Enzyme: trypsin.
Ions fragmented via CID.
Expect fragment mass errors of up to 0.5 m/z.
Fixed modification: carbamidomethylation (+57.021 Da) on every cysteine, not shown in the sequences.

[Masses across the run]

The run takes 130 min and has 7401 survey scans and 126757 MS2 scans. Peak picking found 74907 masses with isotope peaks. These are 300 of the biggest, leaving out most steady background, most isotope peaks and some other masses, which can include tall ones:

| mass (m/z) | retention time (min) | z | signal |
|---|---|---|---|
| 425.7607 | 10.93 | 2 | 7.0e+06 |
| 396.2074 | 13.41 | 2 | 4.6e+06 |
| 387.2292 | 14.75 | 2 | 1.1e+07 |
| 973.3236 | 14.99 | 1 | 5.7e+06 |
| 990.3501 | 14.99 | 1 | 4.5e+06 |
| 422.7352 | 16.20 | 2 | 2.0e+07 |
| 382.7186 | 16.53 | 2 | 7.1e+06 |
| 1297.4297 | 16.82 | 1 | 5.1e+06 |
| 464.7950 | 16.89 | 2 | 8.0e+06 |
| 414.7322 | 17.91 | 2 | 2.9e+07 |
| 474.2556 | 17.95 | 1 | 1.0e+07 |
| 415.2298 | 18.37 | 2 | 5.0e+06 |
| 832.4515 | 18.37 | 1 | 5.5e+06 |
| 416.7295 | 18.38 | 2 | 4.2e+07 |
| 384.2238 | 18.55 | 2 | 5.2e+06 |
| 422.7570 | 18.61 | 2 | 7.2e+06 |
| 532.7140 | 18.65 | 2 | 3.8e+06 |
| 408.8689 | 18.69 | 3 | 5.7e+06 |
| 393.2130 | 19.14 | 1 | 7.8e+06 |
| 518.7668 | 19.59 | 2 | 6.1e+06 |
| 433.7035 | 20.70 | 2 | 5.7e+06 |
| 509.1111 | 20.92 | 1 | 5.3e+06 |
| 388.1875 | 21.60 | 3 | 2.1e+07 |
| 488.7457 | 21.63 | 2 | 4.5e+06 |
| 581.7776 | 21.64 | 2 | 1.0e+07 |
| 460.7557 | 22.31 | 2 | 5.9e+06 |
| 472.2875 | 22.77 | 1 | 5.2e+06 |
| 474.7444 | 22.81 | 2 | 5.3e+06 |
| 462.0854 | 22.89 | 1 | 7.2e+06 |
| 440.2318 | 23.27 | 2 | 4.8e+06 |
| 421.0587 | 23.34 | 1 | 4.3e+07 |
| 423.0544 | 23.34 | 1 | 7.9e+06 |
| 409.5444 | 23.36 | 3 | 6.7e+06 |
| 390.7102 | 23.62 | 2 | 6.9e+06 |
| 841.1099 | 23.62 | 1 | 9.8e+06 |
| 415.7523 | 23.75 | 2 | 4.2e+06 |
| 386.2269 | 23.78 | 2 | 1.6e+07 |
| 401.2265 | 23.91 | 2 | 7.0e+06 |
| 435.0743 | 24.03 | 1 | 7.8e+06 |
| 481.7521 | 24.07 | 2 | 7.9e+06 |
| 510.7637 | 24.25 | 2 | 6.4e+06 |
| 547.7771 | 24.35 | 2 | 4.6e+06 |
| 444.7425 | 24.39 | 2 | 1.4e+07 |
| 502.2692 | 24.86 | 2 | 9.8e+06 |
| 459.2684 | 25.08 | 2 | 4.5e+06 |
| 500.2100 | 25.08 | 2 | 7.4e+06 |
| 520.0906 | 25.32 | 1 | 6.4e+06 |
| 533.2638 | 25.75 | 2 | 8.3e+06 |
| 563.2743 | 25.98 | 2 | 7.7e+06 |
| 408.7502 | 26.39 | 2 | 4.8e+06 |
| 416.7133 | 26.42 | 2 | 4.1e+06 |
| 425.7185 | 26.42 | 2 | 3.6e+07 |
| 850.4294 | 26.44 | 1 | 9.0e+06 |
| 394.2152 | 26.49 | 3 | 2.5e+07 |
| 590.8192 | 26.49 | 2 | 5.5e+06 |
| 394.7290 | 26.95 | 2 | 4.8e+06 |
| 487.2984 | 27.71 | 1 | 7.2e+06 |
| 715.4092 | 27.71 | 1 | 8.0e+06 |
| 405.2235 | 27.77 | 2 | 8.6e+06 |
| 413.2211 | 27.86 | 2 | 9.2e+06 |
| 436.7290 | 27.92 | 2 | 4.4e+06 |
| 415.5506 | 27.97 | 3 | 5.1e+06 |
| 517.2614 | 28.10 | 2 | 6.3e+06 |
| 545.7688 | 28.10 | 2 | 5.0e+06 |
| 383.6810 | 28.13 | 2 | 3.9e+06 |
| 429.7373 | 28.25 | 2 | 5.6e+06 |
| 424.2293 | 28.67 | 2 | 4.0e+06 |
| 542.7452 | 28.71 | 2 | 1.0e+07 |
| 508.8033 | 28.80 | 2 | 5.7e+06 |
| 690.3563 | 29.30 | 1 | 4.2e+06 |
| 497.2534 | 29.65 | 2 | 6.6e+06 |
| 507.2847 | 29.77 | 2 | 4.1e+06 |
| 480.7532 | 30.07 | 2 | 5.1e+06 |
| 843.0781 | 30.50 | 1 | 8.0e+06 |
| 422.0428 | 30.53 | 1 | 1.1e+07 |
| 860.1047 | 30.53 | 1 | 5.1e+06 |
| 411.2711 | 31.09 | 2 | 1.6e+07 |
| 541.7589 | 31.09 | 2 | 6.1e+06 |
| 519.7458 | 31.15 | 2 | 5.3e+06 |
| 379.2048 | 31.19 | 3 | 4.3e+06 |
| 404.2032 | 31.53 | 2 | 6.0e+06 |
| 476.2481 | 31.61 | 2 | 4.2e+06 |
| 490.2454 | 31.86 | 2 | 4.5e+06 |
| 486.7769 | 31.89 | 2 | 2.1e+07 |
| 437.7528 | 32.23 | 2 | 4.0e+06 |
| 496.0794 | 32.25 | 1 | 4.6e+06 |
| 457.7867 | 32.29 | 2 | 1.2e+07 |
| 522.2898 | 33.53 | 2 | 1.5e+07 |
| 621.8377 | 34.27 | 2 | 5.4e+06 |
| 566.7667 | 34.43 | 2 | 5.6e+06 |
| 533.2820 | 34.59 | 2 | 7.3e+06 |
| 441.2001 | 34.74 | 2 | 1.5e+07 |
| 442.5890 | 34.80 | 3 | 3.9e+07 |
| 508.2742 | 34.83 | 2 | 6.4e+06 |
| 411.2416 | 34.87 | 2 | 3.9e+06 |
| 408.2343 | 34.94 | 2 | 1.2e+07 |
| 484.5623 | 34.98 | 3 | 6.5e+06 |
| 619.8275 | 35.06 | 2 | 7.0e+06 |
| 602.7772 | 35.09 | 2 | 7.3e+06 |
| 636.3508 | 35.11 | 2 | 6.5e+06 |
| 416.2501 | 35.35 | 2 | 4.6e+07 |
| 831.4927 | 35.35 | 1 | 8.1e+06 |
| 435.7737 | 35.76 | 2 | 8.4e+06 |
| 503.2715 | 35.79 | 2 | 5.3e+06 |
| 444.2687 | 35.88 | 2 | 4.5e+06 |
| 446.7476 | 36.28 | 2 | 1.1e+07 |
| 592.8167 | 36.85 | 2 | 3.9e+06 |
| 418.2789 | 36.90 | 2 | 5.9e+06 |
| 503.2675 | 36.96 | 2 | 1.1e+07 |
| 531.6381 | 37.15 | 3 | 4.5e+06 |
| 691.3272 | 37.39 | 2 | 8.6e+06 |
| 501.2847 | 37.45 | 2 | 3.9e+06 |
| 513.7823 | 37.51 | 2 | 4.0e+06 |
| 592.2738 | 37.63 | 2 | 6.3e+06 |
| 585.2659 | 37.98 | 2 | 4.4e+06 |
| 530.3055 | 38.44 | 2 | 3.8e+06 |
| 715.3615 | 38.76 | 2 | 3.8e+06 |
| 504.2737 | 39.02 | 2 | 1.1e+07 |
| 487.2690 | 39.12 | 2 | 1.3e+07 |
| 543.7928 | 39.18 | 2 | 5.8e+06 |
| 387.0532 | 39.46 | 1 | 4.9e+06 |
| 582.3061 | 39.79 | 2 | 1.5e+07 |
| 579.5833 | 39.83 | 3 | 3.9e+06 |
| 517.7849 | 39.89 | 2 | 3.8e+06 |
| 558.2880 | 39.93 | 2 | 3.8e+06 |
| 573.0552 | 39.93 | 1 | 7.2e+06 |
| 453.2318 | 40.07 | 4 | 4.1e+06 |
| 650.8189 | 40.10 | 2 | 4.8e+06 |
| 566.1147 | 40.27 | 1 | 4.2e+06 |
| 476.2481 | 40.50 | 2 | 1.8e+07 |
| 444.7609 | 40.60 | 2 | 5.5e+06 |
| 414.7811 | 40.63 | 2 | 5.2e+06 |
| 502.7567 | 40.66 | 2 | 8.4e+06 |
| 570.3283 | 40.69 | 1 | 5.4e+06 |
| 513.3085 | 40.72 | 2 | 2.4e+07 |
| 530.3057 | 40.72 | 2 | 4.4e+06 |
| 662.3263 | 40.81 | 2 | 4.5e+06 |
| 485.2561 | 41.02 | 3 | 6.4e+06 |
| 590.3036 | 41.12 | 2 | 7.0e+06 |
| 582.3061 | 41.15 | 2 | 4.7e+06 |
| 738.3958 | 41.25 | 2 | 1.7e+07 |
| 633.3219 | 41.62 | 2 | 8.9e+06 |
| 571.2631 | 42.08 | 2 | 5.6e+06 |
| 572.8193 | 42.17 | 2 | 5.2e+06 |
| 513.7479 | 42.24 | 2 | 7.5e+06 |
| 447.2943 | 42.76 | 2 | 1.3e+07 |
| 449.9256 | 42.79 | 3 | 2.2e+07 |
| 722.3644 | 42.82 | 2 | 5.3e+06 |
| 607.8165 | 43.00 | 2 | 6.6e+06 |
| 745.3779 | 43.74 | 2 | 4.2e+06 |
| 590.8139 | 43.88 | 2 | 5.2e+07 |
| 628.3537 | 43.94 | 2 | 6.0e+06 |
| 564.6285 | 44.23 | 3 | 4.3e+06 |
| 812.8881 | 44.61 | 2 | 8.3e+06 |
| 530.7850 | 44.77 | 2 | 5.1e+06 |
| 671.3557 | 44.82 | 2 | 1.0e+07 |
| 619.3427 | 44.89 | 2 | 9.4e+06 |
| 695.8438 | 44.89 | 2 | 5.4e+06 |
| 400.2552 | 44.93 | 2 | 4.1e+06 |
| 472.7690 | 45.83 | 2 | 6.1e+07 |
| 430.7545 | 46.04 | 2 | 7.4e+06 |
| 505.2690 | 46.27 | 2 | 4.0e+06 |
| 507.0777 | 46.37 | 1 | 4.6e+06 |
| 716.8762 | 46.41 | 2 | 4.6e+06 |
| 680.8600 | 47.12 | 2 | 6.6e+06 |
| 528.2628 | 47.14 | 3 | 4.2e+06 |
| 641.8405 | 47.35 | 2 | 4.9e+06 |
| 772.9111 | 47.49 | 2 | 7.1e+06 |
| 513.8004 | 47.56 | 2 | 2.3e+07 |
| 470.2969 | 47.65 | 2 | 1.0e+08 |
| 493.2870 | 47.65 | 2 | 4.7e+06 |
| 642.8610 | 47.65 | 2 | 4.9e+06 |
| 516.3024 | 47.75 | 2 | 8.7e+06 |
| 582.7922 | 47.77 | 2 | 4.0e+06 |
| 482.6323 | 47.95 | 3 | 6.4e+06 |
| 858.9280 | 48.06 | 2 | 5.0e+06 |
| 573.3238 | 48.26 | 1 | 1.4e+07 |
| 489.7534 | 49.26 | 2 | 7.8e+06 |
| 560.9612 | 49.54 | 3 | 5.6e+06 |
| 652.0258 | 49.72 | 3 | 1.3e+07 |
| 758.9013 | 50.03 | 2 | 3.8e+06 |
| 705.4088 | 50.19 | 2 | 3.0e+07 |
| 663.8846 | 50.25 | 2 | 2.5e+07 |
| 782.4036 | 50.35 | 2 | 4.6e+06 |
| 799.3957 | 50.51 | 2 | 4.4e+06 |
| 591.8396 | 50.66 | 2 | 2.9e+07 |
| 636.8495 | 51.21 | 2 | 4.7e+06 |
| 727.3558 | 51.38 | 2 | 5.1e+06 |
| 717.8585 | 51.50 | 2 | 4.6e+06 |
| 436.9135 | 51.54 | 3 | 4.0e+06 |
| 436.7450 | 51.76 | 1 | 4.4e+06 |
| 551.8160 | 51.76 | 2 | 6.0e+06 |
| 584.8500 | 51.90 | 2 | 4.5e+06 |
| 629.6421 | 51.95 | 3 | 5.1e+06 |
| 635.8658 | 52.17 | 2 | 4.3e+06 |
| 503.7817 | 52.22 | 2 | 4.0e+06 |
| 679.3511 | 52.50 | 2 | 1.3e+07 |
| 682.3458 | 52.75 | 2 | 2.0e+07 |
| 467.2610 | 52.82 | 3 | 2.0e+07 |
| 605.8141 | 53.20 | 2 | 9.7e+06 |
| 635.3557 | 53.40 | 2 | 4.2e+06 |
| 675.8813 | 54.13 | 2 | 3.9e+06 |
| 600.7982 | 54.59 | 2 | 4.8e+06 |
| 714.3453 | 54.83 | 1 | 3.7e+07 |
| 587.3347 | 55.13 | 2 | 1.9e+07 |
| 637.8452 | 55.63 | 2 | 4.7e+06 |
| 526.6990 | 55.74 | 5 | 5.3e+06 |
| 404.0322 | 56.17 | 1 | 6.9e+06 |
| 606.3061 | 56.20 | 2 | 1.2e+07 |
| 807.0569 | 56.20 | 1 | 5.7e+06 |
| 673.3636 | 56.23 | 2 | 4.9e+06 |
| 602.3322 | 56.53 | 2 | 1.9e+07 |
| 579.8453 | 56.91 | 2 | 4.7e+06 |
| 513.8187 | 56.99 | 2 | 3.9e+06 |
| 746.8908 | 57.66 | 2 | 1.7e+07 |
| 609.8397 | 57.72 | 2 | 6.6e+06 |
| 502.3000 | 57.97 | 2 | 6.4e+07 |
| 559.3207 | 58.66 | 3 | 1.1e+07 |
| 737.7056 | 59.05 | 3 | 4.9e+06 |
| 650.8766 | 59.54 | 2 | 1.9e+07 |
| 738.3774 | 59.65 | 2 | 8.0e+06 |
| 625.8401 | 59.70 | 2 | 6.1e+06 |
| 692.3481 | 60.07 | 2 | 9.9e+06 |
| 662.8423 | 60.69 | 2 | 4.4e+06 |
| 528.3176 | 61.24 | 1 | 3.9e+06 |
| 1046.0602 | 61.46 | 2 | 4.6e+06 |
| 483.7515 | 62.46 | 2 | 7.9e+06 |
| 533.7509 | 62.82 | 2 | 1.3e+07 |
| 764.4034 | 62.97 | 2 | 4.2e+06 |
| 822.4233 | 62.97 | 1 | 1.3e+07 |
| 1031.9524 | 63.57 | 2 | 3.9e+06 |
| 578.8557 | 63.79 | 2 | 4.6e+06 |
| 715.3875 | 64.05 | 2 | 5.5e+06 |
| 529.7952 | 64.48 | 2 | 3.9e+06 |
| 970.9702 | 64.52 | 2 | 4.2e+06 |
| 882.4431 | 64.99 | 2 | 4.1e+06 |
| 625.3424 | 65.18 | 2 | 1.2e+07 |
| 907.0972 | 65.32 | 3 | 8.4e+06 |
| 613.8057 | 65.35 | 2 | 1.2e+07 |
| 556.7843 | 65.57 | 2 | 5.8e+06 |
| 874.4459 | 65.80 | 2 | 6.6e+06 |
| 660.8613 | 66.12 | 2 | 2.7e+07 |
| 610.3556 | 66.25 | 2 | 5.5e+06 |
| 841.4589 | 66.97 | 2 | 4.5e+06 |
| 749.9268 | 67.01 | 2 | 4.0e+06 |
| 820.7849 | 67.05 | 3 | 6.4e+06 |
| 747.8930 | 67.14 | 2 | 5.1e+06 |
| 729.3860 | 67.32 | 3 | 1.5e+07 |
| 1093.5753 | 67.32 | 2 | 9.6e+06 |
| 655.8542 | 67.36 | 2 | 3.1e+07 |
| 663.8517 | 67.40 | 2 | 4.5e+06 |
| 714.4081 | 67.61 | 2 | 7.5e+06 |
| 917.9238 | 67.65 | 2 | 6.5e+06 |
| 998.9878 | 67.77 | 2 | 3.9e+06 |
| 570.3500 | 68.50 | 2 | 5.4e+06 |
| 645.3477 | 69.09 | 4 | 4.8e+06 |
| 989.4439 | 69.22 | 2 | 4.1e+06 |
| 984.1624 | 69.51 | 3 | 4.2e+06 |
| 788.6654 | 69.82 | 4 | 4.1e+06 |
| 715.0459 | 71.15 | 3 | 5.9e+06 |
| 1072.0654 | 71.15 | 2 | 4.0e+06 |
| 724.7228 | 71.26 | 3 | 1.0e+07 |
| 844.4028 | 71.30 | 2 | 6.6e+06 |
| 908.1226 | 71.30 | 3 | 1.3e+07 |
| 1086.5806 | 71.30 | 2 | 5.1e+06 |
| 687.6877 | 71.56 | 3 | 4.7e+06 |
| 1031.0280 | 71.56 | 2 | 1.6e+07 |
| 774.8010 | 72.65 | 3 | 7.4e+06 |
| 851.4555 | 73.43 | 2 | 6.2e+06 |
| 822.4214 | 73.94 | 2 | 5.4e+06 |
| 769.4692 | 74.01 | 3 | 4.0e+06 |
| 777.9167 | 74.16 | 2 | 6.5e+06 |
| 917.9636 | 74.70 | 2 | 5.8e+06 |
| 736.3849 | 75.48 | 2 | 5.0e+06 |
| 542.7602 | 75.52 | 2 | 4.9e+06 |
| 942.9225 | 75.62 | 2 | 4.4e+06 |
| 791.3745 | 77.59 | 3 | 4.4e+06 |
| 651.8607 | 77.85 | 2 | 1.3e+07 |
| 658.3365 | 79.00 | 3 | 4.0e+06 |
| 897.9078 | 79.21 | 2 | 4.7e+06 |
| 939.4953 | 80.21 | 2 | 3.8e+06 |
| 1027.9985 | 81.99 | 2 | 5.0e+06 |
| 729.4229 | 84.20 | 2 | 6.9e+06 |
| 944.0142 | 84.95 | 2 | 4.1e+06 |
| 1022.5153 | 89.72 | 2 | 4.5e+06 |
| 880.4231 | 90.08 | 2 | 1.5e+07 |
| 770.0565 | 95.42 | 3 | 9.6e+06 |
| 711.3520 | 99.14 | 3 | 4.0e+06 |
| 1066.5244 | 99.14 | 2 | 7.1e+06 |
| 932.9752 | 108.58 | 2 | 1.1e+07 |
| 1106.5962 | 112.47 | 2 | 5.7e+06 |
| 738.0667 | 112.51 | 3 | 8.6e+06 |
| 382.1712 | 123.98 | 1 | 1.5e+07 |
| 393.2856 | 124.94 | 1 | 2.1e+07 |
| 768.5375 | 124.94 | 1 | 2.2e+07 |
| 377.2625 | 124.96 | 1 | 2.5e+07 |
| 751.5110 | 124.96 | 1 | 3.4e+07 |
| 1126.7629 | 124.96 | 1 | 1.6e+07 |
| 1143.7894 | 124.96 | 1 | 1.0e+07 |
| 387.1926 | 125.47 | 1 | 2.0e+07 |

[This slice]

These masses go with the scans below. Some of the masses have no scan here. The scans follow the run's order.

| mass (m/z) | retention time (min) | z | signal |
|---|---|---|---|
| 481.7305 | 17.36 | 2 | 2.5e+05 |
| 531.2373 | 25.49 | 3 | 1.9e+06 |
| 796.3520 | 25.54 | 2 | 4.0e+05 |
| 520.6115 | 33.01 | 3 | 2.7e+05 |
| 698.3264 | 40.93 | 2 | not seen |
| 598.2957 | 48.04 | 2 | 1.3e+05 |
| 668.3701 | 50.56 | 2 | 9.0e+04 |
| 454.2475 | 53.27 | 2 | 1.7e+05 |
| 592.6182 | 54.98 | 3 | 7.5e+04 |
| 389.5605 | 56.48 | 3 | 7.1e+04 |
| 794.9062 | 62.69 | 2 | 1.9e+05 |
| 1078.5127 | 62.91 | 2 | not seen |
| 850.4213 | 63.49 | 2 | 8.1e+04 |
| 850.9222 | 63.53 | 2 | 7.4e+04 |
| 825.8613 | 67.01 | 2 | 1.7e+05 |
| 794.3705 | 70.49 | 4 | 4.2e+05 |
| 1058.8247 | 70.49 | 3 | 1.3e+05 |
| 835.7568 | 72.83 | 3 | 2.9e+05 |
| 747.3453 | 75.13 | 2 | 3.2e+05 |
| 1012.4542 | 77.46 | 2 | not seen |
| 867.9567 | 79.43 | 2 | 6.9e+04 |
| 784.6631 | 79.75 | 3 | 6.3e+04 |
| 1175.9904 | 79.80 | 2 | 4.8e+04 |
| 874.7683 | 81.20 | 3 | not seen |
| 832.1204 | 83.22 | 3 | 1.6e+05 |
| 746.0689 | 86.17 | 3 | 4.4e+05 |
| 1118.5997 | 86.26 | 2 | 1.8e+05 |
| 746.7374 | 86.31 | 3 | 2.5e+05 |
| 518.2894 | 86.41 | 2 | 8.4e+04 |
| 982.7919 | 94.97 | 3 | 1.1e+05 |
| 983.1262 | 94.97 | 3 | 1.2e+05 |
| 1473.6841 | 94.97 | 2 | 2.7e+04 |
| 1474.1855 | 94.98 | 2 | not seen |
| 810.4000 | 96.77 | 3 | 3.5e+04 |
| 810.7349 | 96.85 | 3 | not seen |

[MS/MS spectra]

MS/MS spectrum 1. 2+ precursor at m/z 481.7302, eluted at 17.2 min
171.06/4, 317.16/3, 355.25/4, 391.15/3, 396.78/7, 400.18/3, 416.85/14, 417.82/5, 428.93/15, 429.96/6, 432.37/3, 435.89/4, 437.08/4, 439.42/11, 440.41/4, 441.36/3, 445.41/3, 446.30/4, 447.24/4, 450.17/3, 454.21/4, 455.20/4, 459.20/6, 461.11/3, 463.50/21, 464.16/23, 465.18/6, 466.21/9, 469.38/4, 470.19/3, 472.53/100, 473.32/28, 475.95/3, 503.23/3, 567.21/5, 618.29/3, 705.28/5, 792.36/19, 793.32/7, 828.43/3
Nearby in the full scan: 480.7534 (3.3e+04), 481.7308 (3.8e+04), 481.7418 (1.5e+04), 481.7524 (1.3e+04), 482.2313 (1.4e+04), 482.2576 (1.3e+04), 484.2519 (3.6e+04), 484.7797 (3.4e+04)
Fragment assignments:
b2 171.06
y8(2+) 396.78
prec-H2O(2+) 472.53
y5 503.23
y7 705.28
y8 792.36
y8 iso1 793.32
Sequences that fit:
- GLSSDDAAAR, firm, 99%

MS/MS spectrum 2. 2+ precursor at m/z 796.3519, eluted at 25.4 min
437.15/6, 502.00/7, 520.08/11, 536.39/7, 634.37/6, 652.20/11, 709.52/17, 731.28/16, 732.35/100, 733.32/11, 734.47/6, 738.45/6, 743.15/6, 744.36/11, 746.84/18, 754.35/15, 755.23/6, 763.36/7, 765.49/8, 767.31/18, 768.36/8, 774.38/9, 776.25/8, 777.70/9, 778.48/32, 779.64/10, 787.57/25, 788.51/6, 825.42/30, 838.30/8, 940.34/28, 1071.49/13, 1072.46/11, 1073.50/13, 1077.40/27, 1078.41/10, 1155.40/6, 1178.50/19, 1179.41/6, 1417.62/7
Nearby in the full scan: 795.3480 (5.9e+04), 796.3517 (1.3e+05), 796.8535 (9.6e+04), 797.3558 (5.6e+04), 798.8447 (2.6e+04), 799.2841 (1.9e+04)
Fragment assignments:
y3 437.15
b6-H2O 634.37
b6 652.20
y12-H2O(2+) or b13(2+) 709.52
y13(2+) 746.84
y6 754.35
y6 iso1 755.23
b7 767.31
b7 iso1 768.36
prec-H2O(2+) 787.57
y7 825.42
b8 838.30
y8 940.34
y9 1077.40
y9 iso1 1078.41
b11 1155.40
y10 1178.50
y10 iso1 1179.41
Sequences that fit:
- VGQETHDASTEFDR, firm, 99%

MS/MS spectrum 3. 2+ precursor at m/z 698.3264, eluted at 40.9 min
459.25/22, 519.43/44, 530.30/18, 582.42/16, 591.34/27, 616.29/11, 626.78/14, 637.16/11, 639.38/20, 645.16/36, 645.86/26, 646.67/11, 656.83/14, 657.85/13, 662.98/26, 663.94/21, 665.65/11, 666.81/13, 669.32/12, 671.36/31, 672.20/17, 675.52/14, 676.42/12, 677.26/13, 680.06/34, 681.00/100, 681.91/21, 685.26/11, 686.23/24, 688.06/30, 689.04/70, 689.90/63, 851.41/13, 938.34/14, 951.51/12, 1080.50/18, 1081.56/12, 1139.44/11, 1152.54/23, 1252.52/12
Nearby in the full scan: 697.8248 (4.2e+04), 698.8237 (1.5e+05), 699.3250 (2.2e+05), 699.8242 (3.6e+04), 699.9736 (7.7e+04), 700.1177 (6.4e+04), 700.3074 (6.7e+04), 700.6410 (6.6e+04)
Fragment assignments:
a4 530.30
y6 591.34
a5 677.26
prec-H2O(2+) 689.04
y9 951.51
y10 1080.50
y10 iso1 1081.56
Sequences that fit:
- WQENFVSSQGGR at M+1, tentative, 55%

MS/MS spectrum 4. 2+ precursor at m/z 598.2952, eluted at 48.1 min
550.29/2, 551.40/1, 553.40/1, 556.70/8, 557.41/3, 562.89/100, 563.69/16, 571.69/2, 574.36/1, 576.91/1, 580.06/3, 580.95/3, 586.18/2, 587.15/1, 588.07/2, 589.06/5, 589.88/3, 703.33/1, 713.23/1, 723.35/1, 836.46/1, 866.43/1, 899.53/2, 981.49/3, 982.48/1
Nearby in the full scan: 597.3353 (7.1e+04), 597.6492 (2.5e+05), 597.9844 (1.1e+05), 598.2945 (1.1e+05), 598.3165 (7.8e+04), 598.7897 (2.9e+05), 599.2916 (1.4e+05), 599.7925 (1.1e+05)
Fragment assignments:
y6-NH3 557.41
y9 981.49
y9 iso1 982.48
Sequences that fit:
- DVDYEAALATK, good, 90%

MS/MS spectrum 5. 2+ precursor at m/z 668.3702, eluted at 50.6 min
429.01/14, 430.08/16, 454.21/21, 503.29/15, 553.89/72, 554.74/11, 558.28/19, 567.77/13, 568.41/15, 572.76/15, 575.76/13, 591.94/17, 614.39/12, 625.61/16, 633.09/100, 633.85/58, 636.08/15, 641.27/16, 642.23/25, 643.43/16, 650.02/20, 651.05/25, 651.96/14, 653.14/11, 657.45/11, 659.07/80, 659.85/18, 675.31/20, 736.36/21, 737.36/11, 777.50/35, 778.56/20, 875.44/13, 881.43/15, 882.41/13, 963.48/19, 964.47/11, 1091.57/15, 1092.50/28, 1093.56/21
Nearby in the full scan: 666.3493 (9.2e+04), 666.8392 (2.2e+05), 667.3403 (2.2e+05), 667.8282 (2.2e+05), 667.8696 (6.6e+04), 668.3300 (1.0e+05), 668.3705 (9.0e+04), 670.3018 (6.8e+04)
Fragment assignments:
b4 429.01
y4 454.21
b5 558.28
y10(2+) 567.77
prec-H2O(2+) 659.07
y7 777.50
y7 iso1 778.56
b8 881.43
b10 1091.57
Sequences that fit:
- AENNEPILPLPK at M+1, fair, 75%

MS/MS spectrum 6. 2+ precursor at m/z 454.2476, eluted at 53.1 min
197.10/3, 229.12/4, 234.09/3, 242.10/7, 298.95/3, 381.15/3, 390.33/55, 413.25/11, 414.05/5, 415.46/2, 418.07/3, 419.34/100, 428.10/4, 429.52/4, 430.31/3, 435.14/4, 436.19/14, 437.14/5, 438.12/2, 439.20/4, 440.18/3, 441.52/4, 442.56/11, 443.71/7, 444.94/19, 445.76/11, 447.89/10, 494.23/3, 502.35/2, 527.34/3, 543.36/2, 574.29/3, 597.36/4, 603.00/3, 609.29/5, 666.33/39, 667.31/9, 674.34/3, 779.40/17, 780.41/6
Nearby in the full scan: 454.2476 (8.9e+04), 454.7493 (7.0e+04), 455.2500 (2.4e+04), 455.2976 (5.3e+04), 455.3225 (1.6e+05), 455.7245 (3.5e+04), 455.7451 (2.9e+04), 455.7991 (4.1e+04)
Fragment assignments:
y2 234.09
b3 242.10
y3 381.15
y7(2+) 390.33
prec-H2O(2+) 444.94
y4 494.23
b6 527.34
y5 609.29
y6 666.33
y6 iso1 667.31
b7 674.34
y7 779.40
y7 iso1 780.41
Sequences that fit:
- GALGDLFSK, firm, 99%

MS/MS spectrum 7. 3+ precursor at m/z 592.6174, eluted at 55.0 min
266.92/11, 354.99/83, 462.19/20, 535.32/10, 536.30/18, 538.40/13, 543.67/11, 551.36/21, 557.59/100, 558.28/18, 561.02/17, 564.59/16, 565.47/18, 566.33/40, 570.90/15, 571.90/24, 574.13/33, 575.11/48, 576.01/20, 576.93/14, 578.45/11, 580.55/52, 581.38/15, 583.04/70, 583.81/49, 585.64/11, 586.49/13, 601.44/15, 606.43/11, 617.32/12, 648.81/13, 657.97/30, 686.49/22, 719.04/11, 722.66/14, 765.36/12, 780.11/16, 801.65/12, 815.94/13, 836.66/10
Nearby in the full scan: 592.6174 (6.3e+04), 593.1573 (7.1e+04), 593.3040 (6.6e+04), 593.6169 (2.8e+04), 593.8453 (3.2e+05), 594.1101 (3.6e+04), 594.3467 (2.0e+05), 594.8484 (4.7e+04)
Fragment assignments:
y6 462.19
y7-NH3 558.28
y7 575.11
y7 iso1 576.01
b12(2+) 601.44
y13(2+) 606.43
b13-H2O(2+) 648.81
b13(2+) 657.97
b14(2+) 686.49
Sequences that fit:
- HAADGLGMVDYALGSGGGK, tentative, 60%

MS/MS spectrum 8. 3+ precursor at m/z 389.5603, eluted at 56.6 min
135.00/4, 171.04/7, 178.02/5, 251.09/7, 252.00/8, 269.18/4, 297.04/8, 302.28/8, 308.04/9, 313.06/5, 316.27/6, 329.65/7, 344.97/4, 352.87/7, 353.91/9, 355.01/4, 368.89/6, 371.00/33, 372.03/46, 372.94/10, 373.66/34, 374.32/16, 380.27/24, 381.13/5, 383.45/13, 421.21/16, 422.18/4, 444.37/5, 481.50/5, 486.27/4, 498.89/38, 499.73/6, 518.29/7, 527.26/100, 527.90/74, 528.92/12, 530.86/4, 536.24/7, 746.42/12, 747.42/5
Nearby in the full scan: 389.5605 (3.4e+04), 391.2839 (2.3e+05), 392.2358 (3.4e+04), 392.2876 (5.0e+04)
Fragment assignments:
b2 171.04
y6(2+) or b7(2+) 373.66
prec-H2O(3+) 383.45
y3 or b4 421.21
y8(2+) 498.89
y9(2+) 527.26
y4 536.24
y6 or b7 746.42
Sequences that fit:
- LGLHPLDVFR, firm, 99%

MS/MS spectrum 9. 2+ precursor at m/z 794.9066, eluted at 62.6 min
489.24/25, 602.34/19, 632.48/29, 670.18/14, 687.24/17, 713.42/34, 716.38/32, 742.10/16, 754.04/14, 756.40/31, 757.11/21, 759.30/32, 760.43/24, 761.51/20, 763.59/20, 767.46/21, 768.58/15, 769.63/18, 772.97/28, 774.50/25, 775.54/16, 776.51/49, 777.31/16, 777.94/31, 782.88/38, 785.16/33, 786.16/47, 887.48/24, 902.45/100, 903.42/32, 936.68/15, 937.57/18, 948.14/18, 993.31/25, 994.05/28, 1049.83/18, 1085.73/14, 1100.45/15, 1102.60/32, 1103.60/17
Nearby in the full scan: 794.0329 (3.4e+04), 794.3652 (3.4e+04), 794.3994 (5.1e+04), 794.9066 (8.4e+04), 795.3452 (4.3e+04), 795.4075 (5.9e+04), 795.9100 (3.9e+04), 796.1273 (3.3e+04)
Fragment assignments:
y4 489.24
y5 602.34
b7 687.24
y6 716.38
prec-H2O(2+) 786.16
y7 902.45
y7 iso1 903.42
b10 1100.45
y9 1102.60
y9 iso1 1103.60
Sequences that fit:
- VGDSQSIWNINSLR, good, 90%

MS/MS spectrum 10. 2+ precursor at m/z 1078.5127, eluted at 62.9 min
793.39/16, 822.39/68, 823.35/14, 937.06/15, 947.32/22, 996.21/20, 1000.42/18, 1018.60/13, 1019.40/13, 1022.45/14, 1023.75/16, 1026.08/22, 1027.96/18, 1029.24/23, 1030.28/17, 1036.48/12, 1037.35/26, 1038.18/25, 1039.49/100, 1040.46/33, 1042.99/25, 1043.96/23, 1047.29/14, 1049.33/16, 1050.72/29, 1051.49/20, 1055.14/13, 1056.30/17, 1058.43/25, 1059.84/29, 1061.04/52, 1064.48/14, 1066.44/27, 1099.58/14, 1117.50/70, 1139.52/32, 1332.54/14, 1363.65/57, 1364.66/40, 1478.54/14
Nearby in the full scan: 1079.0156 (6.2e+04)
Fragment assignments:
b8 793.39
b10-H2O 1000.42
b10 1018.60
y8-NH3 1022.45
y8 1039.49
y8 iso1 1040.46
b11-H2O 1099.58
b11 1117.50
y11 1363.65
y11 iso1 1364.66
y12 1478.54
Sequences that fit:
- STLFAASDPQVPEYCETLK, tentative, 60%

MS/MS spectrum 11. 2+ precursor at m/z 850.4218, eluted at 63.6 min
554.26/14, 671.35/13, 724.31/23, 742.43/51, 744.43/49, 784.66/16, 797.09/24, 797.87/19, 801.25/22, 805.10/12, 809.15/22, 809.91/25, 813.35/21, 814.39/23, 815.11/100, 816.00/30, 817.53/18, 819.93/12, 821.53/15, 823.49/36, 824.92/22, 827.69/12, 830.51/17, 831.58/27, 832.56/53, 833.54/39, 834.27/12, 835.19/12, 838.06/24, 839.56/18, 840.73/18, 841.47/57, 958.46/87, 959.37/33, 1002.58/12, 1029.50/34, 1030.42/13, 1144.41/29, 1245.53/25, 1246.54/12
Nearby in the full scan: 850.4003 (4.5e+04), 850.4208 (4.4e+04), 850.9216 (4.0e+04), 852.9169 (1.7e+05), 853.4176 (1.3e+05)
Fragment assignments:
b6 671.35
b7-H2O 724.31
b7 742.43
y12(2+) 744.43
b8-H2O 821.53
b8 839.56
prec-H2O(2+) 841.47
y7 958.46
y7 iso1 959.37
b9 1002.58
y8 1029.50
y8 iso1 1030.42
y9 or b10-H2O 1144.41
y10 1245.53
y10 iso1 1246.54
Sequences that fit:
- VILETDAPYCYLSR, firm, 99%

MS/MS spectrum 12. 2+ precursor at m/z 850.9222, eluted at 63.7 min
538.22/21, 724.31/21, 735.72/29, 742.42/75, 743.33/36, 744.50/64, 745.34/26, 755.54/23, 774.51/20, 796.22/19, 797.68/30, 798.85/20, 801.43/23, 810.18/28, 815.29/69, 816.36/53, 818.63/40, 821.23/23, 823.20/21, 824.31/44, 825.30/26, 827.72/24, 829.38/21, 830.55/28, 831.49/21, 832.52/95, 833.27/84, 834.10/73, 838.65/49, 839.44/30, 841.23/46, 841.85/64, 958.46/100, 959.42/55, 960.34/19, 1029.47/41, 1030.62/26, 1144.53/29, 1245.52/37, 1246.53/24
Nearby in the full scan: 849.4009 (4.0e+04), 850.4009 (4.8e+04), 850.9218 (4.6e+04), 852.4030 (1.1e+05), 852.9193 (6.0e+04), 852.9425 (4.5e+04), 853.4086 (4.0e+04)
Fragment assignments:
y4 538.22
b7-H2O 724.31
b7 742.42
b7 iso1 743.33
y12(2+) 744.50
prec-H2O(2+) 841.23
y7 958.46
y7 iso1 959.42
y8 1029.47
y8 iso1 1030.62
y9 1144.53
y10 1245.52
y10 iso1 1246.53
Sequences that fit:
- VILETDAPYCYLSR at M+1, firm, 99%

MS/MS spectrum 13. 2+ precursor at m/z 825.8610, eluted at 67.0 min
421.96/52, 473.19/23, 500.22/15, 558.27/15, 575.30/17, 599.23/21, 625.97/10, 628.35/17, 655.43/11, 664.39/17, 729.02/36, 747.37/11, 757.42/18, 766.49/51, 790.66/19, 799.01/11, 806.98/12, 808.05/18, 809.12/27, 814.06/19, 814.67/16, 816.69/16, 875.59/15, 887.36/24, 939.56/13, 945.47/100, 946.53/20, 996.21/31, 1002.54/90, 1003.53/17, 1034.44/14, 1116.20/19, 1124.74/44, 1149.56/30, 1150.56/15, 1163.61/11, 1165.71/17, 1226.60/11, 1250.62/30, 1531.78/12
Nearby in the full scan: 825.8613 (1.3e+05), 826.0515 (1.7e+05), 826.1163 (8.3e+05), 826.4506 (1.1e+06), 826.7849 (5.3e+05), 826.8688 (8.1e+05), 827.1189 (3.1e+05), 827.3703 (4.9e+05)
Fragment assignments:
y4 558.27
b6-H2O 599.23
y13(2+) 790.66
prec-H2O(2+) 816.69
y7 887.36
y8 1034.44
y9 1163.61
Sequences that fit:
- AGDDEEFSELYTFK, good, 90%

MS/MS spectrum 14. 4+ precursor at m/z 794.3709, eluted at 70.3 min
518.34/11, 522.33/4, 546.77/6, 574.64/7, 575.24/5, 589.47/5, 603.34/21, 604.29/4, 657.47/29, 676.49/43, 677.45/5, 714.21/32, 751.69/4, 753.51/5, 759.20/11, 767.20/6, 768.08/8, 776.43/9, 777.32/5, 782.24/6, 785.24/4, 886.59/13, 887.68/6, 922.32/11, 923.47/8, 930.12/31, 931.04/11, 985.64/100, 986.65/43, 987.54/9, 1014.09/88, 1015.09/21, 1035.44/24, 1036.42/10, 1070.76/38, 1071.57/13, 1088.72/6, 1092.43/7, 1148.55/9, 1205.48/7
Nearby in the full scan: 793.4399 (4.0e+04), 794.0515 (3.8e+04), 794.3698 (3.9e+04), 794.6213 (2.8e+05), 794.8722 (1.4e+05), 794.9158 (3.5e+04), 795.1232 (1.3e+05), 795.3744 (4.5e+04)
Fragment assignments:
b8(2+) 518.34
b10(2+) 603.34
y18(3+) 657.47
y19(3+) 676.49
y20(3+) 714.21
b6 759.20
b7 922.32
y18(2+) 985.64
y19(2+) 1014.09
b8 1035.44
b8 iso1 1036.42
y20(2+) 1070.76
b9 1148.55
b10 1205.48
Sequences that fit:
- DTHFEEYIIGPDDELADDGLAPDEEKLK, good, 90%

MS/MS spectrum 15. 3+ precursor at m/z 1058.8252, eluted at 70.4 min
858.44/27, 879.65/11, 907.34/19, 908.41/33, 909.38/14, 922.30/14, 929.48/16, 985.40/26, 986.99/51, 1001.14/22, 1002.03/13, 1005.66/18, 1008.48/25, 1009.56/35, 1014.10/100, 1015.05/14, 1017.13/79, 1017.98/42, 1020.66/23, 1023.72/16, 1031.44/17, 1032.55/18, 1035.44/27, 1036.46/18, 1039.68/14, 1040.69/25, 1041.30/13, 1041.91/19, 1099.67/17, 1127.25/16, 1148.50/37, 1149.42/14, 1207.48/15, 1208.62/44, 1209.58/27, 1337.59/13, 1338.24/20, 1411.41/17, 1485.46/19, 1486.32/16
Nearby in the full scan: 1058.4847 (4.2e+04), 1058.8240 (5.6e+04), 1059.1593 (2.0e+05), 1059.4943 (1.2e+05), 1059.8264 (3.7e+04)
Same neutral mass as scan 14, in a different charge state and at about the same time. The peaks in common include scan 14's b7, b8, b9, y18(2+) and y19(2+).
Fragment assignments:
y7 858.44
y16(2+) 879.65
b7 922.30
y8 929.48
y18(2+) 985.40
y26(3+) 986.99
y19(2+) 1014.10
y27(3+) 1020.66
b8 1035.44
b8 iso1 1036.46
y10 1099.67
y21(2+) 1127.25
b9 1148.50
b9 iso1 1149.42
b22(2+) 1207.48
y22(2+) 1208.62
y24(2+) 1337.59
y25(2+) 1411.41
Sequences that fit:
- DTHFEEYIIGPDDELADDGLAPDEEKLK, good, 90%

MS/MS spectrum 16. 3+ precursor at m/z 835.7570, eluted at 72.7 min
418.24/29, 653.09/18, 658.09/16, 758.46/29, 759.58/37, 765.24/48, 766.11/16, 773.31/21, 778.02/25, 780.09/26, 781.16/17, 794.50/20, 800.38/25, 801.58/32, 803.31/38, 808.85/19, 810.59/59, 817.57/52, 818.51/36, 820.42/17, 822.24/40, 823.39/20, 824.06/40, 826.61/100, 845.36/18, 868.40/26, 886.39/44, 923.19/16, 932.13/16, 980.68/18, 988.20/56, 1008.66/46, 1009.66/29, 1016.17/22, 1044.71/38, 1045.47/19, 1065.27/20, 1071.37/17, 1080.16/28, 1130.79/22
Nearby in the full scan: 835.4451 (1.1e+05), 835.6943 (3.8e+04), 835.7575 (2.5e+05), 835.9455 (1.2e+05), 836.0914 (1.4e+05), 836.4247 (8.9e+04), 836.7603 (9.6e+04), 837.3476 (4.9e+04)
Fragment assignments:
y4 418.24
y8-NH3 800.38
y15(2+) 810.59
y8 817.57
b17(2+) 845.36
b10-H2O 868.40
b10 886.39
y18-H2O(2+) 923.19
y18(2+) 932.13
y19-H2O(2+) 980.68
b20(2+) 988.20
y20-H2O(2+) 1016.17
b21(2+) 1044.71
b22-H2O(2+) 1071.37
b22(2+) 1080.16
b23(2+) or b12 1130.79
Sequences that fit:
- VATNAADGSVPFSEQTISQALATAR, tentative, 60%

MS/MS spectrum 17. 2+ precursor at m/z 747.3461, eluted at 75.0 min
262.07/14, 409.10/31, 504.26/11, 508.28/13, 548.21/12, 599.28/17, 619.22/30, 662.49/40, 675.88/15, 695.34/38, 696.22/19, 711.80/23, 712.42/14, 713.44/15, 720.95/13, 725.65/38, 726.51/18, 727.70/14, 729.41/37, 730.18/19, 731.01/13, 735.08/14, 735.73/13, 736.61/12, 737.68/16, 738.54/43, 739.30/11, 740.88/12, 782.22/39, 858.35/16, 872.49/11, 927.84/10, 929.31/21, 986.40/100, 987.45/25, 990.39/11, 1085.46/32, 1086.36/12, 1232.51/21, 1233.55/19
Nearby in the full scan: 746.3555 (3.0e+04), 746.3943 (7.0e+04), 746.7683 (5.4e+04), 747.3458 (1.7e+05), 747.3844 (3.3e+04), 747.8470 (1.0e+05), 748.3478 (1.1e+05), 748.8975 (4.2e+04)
Fragment assignments:
b2 262.07
b3 409.10
y4 504.26
b4 508.28
b5-NH3 548.21
y5 619.22
b6 712.42
prec-H2O(2+) 738.54
y6 782.22
b7-NH3 858.35
y7 929.31
y8 986.40
y8 iso1 987.45
b8 990.39
y9 1085.46
y9 iso1 1086.36
y10 1232.51
Sequences that fit:
- FNFVGFYN(deam)GWNK, firm, 99%

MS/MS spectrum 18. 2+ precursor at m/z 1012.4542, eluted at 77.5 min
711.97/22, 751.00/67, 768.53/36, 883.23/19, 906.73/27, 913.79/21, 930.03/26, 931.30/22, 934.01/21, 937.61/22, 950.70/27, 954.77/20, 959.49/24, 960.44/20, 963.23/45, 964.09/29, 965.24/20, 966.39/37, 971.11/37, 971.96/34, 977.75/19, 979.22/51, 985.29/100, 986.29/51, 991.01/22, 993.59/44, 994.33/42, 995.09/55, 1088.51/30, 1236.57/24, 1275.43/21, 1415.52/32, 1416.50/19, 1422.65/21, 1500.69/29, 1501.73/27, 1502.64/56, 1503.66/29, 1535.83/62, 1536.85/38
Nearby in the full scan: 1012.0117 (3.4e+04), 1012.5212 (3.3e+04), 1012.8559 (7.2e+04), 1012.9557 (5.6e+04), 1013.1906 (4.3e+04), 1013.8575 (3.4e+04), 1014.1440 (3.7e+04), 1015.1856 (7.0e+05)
Fragment assignments:
b10 993.59
y10 1088.51
y13 1415.52
y13 iso1 1416.50
y14 1502.64
y14 iso1 1503.66
Sequences that fit:
- GFGFISPDDGGEDLFVHQS, fair, 70%

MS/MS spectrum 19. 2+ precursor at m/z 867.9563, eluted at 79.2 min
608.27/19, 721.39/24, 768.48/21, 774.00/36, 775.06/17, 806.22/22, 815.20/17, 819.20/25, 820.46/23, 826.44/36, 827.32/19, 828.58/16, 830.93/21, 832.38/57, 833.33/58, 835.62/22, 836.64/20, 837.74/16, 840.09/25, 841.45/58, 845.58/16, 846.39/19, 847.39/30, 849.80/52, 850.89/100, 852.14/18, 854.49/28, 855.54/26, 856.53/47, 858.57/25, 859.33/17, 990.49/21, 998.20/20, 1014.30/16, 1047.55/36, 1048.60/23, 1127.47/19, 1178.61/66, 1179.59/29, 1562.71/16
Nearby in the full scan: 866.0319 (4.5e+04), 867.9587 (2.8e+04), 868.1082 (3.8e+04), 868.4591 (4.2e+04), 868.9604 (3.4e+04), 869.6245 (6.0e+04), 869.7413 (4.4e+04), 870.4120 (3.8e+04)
Fragment assignments:
y5 608.27
y6 721.39
y7 820.46
y9 990.49
y10 1047.55
y10 iso1 1048.60
b11 1127.47
y11 1178.61
y11 iso1 1179.59
Sequences that fit:
- IDQSIMGGLVIEFGQK, good, 90%

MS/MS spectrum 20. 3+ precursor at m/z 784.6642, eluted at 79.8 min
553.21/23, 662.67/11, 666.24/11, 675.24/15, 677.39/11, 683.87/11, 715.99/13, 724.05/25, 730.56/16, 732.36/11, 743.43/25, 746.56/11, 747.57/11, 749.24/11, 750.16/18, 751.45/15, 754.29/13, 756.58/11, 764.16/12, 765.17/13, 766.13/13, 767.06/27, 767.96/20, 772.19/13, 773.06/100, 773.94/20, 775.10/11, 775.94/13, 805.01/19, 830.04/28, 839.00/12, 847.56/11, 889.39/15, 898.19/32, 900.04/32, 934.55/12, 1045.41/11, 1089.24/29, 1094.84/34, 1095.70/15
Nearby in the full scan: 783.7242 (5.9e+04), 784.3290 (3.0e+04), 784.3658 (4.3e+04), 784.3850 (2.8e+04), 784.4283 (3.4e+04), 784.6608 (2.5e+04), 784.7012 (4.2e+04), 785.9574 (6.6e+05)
Fragment assignments:
y4 553.21
y5 666.24
b7-H2O 898.19
b15(2+) 900.04
b16-H2O(2+) 934.55
b18(2+) 1089.24
Sequences that fit:
- FQYECGMYSDAADFLSQYR at M+1, tentative, 60%

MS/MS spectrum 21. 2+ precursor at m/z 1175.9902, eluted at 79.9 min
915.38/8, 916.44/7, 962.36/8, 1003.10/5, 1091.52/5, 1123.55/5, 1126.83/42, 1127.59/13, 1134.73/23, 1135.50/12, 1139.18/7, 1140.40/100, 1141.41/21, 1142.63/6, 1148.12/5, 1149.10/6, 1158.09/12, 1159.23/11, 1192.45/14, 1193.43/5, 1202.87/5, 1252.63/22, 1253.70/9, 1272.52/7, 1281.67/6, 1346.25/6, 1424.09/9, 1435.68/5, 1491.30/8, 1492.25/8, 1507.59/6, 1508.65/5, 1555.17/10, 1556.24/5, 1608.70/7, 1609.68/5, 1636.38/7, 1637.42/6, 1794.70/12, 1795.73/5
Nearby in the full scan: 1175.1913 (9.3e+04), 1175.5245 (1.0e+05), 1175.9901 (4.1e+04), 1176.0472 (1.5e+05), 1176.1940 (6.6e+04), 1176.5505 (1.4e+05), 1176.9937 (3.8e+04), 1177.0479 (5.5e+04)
Fragment assignments:
y11 1272.52
b10 1281.67
y12 1435.68
Sequences that fit:
- FQYECGMYSDAADFLSQYR, tentative, 60%

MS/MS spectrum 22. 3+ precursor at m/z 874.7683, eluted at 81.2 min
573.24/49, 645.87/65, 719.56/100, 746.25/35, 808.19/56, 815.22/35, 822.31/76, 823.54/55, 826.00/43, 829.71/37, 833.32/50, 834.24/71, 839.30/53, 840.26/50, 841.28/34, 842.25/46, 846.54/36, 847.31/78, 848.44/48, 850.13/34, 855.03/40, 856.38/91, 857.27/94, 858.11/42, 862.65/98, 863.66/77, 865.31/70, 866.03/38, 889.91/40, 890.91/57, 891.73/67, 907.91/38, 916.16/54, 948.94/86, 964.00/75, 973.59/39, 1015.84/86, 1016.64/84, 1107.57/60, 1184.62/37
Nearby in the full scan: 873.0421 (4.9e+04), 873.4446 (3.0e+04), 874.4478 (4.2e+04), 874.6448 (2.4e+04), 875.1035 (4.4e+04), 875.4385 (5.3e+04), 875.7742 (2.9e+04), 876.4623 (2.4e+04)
Fragment assignments:
y11(2+) 645.87
y12(2+) 719.56
b16(2+) 907.91
b17(2+) 964.00
b20(2+) 1107.57
b11 1184.62
Sequences that fit:
- VLVNLQSEDGEFPQQEIMGVFNK at M+1, tentative, 60%

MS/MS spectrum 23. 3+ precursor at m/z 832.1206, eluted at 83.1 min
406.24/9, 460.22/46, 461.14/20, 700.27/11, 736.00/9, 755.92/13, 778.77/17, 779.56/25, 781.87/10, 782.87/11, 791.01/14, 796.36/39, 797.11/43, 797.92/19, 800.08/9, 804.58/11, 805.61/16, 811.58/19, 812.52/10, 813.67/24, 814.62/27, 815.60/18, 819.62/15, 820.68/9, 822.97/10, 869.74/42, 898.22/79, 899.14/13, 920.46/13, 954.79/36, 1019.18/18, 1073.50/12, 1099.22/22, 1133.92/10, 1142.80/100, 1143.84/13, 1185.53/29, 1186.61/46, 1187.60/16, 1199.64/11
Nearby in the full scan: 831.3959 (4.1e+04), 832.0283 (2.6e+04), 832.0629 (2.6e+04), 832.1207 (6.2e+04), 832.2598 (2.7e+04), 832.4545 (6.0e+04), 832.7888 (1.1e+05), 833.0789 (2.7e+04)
Fragment assignments:
y7(2+) 406.24
b6 700.27
y13(2+) 736.00
y22(3+) 800.08
y7 811.58
y7 iso1 812.52
y16(2+) 869.74
y17(2+) 898.22
y18(2+) 954.79
y19(2+) 1019.18
y9 1073.50
y20(2+) 1099.22
y21(2+) 1142.80
y10 1186.61
y10 iso1 1187.60
y22(2+) 1199.64
Sequences that fit:
- PLSCELGPGILGNIFDGIQRPLK, firm, 99%

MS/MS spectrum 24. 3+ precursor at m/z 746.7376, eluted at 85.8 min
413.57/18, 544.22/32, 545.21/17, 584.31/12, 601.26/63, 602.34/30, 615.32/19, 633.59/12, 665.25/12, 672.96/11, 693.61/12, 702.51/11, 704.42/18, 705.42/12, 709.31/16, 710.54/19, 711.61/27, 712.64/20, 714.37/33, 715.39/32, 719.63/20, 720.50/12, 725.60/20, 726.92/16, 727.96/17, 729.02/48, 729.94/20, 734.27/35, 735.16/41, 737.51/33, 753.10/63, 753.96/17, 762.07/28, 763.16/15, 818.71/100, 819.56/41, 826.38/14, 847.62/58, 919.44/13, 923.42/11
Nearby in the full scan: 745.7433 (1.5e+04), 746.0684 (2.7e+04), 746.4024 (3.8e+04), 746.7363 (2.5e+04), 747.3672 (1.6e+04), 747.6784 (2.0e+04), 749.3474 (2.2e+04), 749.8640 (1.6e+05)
Fragment assignments:
y5 544.22
y6-NH3 or b12(2+) 584.31
y6 601.26
y6 iso1 602.34
b13(2+) 633.59
b7-H2O 665.25
y7 714.37
b16-H2O(2+) 753.10
b16(2+) 762.07
b17(2+) 818.71
Sequences that fit:
- TGINPAEIGDVVVGTVLGPGSQR at M+2, tentative, 60%

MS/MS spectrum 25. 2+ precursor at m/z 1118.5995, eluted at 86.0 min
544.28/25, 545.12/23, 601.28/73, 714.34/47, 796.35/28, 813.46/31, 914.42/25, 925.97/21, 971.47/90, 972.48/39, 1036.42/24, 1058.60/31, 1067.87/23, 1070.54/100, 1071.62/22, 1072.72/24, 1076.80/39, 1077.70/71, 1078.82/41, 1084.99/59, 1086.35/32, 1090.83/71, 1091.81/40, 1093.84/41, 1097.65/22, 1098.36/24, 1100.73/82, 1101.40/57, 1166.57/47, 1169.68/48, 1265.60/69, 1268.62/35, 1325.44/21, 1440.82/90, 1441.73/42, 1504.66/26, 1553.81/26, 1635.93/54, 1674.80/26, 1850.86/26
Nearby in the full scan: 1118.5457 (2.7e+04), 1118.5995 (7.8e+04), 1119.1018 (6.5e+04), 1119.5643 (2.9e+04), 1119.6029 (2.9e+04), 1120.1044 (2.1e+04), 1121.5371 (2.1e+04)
Fragment assignments:
y5 544.28
y6 601.28
y7 714.34
b8 796.35
y8 813.46
y9 914.42
y19(2+) 925.97
y10 971.47
y10 iso1 972.48
y22(2+) 1067.87
y11 1070.54
y11 iso1 1071.62
b12 1166.57
y12 1169.68
b13 1265.60
y13 1268.62
y15 1440.82
y15 iso1 1441.73
b16-H2O 1504.66
y16 1553.81
b17 1635.93
b18-H2O 1674.80
y19 1850.86
Sequences that fit:
- TGINPAEIGDVVVGTVLGPGSQR, firm, 99%

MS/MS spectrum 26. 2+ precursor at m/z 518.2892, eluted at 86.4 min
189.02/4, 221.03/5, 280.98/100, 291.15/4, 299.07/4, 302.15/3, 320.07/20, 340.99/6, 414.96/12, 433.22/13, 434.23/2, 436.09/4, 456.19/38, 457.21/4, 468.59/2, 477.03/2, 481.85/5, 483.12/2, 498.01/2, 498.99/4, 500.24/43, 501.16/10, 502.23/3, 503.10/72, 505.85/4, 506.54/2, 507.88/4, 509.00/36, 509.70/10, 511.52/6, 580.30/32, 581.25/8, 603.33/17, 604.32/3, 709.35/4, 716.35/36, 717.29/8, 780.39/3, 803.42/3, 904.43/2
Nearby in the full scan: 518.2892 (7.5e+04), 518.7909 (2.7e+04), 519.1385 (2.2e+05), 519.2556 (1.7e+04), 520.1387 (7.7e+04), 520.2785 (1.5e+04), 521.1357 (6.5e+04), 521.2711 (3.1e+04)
Fragment assignments:
y3-H2O 302.15
y3 320.07
y4 433.22
y4 iso1 434.23
b5 456.19
b5 iso1 457.21
prec-H2O(2+) 509.00
y5 580.30
y5 iso1 581.25
b6 603.33
b6 iso1 604.32
y6 709.35
b7 716.35
b7 iso1 717.29
y7 780.39
b8 803.42
b9 904.43
Sequences that fit:
- AALAEFISTL, firm, 99%

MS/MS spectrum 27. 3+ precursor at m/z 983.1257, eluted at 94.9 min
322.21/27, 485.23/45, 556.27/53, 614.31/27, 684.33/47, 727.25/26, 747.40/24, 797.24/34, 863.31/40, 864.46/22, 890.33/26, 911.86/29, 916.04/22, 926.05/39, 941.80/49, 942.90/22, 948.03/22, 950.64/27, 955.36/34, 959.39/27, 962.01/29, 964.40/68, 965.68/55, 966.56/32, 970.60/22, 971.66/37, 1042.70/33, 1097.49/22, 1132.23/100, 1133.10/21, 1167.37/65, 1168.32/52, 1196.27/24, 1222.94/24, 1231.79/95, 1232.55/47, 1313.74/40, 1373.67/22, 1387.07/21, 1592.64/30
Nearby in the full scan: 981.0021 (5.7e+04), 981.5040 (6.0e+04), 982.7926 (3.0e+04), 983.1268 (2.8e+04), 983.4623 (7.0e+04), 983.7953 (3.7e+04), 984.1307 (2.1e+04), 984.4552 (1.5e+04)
Fragment assignments:
y2 322.21
y3 485.23
y4 556.27
y5 684.33
y13(2+) 727.25
b14(2+) 747.40
y6 or b15(2+) 797.24
b8 863.31
b8 iso1 864.46
b17(2+) 890.33
b9 964.40
y19(2+) 1042.70
y9 1097.49
b22(2+) 1132.23
b23(2+) 1196.27
b24(2+) 1231.79
b26(2+) 1387.07
b15 1592.64
Sequences that fit:
- ALYDETGITDDDALVGEAADNLQAYFR at M+1, good, 90%

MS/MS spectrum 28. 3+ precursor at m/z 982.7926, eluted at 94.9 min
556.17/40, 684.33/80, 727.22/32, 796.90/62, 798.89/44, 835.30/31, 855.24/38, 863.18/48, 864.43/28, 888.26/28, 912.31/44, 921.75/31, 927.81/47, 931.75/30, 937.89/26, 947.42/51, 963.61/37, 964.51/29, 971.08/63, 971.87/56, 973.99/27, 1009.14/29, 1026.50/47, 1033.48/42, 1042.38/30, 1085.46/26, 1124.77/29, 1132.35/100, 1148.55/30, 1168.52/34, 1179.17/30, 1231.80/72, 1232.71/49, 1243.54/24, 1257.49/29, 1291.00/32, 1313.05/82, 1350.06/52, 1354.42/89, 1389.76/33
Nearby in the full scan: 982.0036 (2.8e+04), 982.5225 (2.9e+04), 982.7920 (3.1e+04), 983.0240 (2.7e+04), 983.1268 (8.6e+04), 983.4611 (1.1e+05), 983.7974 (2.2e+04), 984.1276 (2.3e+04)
Fragment assignments:
y4 556.17
y5 684.33
y13(2+) 727.22
b15(2+) 796.90
b8 863.18
y8 1026.50
y19(2+) 1042.38
b22(2+) 1132.35
y10 1168.52
b24(2+) 1231.80
b25(2+) 1313.05
y12 1354.42
Sequences that fit:
- ALYDETGITDDDALVGEAADNLQAYFR, good, 90%

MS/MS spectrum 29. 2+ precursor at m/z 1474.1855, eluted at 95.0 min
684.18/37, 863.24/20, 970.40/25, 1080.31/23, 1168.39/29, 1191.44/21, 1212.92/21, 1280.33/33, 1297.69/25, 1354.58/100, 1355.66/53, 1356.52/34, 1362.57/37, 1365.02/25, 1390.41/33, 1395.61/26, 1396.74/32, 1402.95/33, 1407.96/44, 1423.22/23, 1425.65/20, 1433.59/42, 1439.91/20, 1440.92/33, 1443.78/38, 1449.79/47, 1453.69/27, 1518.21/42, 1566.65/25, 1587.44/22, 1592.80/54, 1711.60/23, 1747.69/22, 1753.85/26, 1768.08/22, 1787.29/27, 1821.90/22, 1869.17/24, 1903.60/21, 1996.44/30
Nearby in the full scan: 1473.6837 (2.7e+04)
Fragment assignments:
y5 684.18
b8 863.24
y10 1168.39
y11 1297.69
y12 1354.58
y12 iso1 1355.66
b13-H2O 1362.57
y13 1453.69
y14 1566.65
b15 1592.80
Sequences that fit:
- ALYDETGITDDDALVGEAADNLQAYFR at M+1, good, 90%

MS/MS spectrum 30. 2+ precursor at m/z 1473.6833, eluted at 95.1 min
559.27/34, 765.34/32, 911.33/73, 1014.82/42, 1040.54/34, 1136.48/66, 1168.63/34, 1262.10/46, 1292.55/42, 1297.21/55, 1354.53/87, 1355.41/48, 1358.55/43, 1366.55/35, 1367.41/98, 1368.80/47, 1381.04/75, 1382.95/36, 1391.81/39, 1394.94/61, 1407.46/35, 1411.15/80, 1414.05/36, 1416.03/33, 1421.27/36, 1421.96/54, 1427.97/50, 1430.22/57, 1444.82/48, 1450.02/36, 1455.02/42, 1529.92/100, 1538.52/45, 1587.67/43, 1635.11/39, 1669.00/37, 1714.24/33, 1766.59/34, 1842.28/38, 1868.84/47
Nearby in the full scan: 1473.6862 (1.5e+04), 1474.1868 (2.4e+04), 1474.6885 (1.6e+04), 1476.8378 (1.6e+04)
Fragment assignments:
y7 911.33
y10 1168.63
y12 1354.53
y12 iso1 1355.41
Sequences that fit:
- ALYDETGITDDDALVGEAADNLQAYFR, tentative, 60%

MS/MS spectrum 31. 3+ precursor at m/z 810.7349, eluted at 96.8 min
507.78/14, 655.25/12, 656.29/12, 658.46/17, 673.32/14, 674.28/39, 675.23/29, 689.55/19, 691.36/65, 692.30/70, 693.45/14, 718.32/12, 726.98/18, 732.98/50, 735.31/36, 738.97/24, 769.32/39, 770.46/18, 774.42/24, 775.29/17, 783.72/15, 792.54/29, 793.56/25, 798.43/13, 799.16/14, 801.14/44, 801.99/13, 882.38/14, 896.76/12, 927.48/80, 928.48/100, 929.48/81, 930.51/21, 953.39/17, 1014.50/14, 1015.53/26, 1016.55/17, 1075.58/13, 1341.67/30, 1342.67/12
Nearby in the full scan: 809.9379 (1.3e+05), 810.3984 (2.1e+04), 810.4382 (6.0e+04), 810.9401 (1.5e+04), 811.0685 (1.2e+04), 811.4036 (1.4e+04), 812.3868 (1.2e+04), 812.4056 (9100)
Fragment assignments:
y5 655.25
b12(2+) 689.55
b13(2+) 738.97
y6 769.32
y6 iso1 770.46
b14(2+) 774.42
y7 882.38
y8 953.39
Sequences that fit:
- DTPLSEFFNVQVVALNSYEEK at M+1, good, 90%

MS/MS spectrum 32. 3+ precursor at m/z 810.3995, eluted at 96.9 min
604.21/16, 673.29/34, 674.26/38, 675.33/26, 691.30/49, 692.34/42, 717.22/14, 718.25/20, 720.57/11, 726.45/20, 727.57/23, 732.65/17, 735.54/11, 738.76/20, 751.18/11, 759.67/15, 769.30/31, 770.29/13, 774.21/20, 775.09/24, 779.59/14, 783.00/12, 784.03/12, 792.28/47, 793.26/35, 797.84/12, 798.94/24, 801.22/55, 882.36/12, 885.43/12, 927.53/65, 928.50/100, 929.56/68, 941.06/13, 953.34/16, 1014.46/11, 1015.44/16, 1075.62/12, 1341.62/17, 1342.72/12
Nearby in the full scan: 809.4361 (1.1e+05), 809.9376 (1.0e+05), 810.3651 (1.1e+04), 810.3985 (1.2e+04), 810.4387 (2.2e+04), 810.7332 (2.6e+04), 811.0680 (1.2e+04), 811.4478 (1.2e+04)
Fragment assignments:
y6 769.30
y6 iso1 770.29
y7 882.36
y8 953.34
Sequences that fit:
- DTPLSEFFNVQVVALNSYEEK, tentative, 60%

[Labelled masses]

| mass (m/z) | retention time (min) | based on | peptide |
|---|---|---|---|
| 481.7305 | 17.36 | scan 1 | GLSSDDAAAR |
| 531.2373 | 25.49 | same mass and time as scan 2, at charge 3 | VGQETHDASTEFDR |
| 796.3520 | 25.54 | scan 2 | VGQETHDASTEFDR |
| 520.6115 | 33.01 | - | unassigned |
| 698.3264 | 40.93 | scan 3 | WQENFVSSQGGR at M+1 (uncertain) |
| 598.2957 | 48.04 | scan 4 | DVDYEAALATK |
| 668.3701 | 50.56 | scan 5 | AENNEPILPLPK at M+1 (uncertain) |
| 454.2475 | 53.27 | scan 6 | GALGDLFSK |
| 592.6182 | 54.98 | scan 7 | HAADGLGMVDYALGSGGGK (uncertain) |
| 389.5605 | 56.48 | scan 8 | LGLHPLDVFR |
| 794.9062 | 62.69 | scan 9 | VGDSQSIWNINSLR |
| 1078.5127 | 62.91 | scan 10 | STLFAASDPQVPEYCETLK (uncertain) |
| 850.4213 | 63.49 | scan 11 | VILETDAPYCYLSR |
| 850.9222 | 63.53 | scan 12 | VILETDAPYCYLSR at M+1 |
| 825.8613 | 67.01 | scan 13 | AGDDEEFSELYTFK |
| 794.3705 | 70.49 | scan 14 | DTHFEEYIIGPDDELADDGLAPDEEKLK |
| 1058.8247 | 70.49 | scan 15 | DTHFEEYIIGPDDELADDGLAPDEEKLK |
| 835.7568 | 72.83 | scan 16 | VATNAADGSVPFSEQTISQALATAR (uncertain) |
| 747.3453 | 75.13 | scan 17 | FNFVGFYN(deam)GWNK |
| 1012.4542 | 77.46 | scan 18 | GFGFISPDDGGEDLFVHQS (uncertain) |
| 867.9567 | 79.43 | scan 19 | IDQSIMGGLVIEFGQK |
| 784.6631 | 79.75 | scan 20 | FQYECGMYSDAADFLSQYR at M+1 (uncertain) |
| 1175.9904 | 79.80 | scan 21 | FQYECGMYSDAADFLSQYR (uncertain) |
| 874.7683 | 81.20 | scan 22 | VLVNLQSEDGEFPQQEIMGVFNK at M+1 (uncertain) |
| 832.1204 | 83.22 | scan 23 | PLSCELGPGILGNIFDGIQRPLK |
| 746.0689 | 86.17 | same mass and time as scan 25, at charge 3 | TGINPAEIGDVVVGTVLGPGSQR |
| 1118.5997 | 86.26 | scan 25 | TGINPAEIGDVVVGTVLGPGSQR |
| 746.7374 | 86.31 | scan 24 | TGINPAEIGDVVVGTVLGPGSQR at M+2 (uncertain) |
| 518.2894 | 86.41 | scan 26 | AALAEFISTL |
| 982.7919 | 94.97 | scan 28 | ALYDETGITDDDALVGEAADNLQAYFR |
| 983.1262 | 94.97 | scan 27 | ALYDETGITDDDALVGEAADNLQAYFR at M+1 |
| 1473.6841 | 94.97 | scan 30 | ALYDETGITDDDALVGEAADNLQAYFR (uncertain) |
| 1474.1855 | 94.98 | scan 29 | ALYDETGITDDDALVGEAADNLQAYFR at M+1 |
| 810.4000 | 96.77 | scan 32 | DTPLSEFFNVQVVALNSYEEK (uncertain) |
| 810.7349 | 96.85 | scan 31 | DTPLSEFFNVQVVALNSYEEK at M+1 |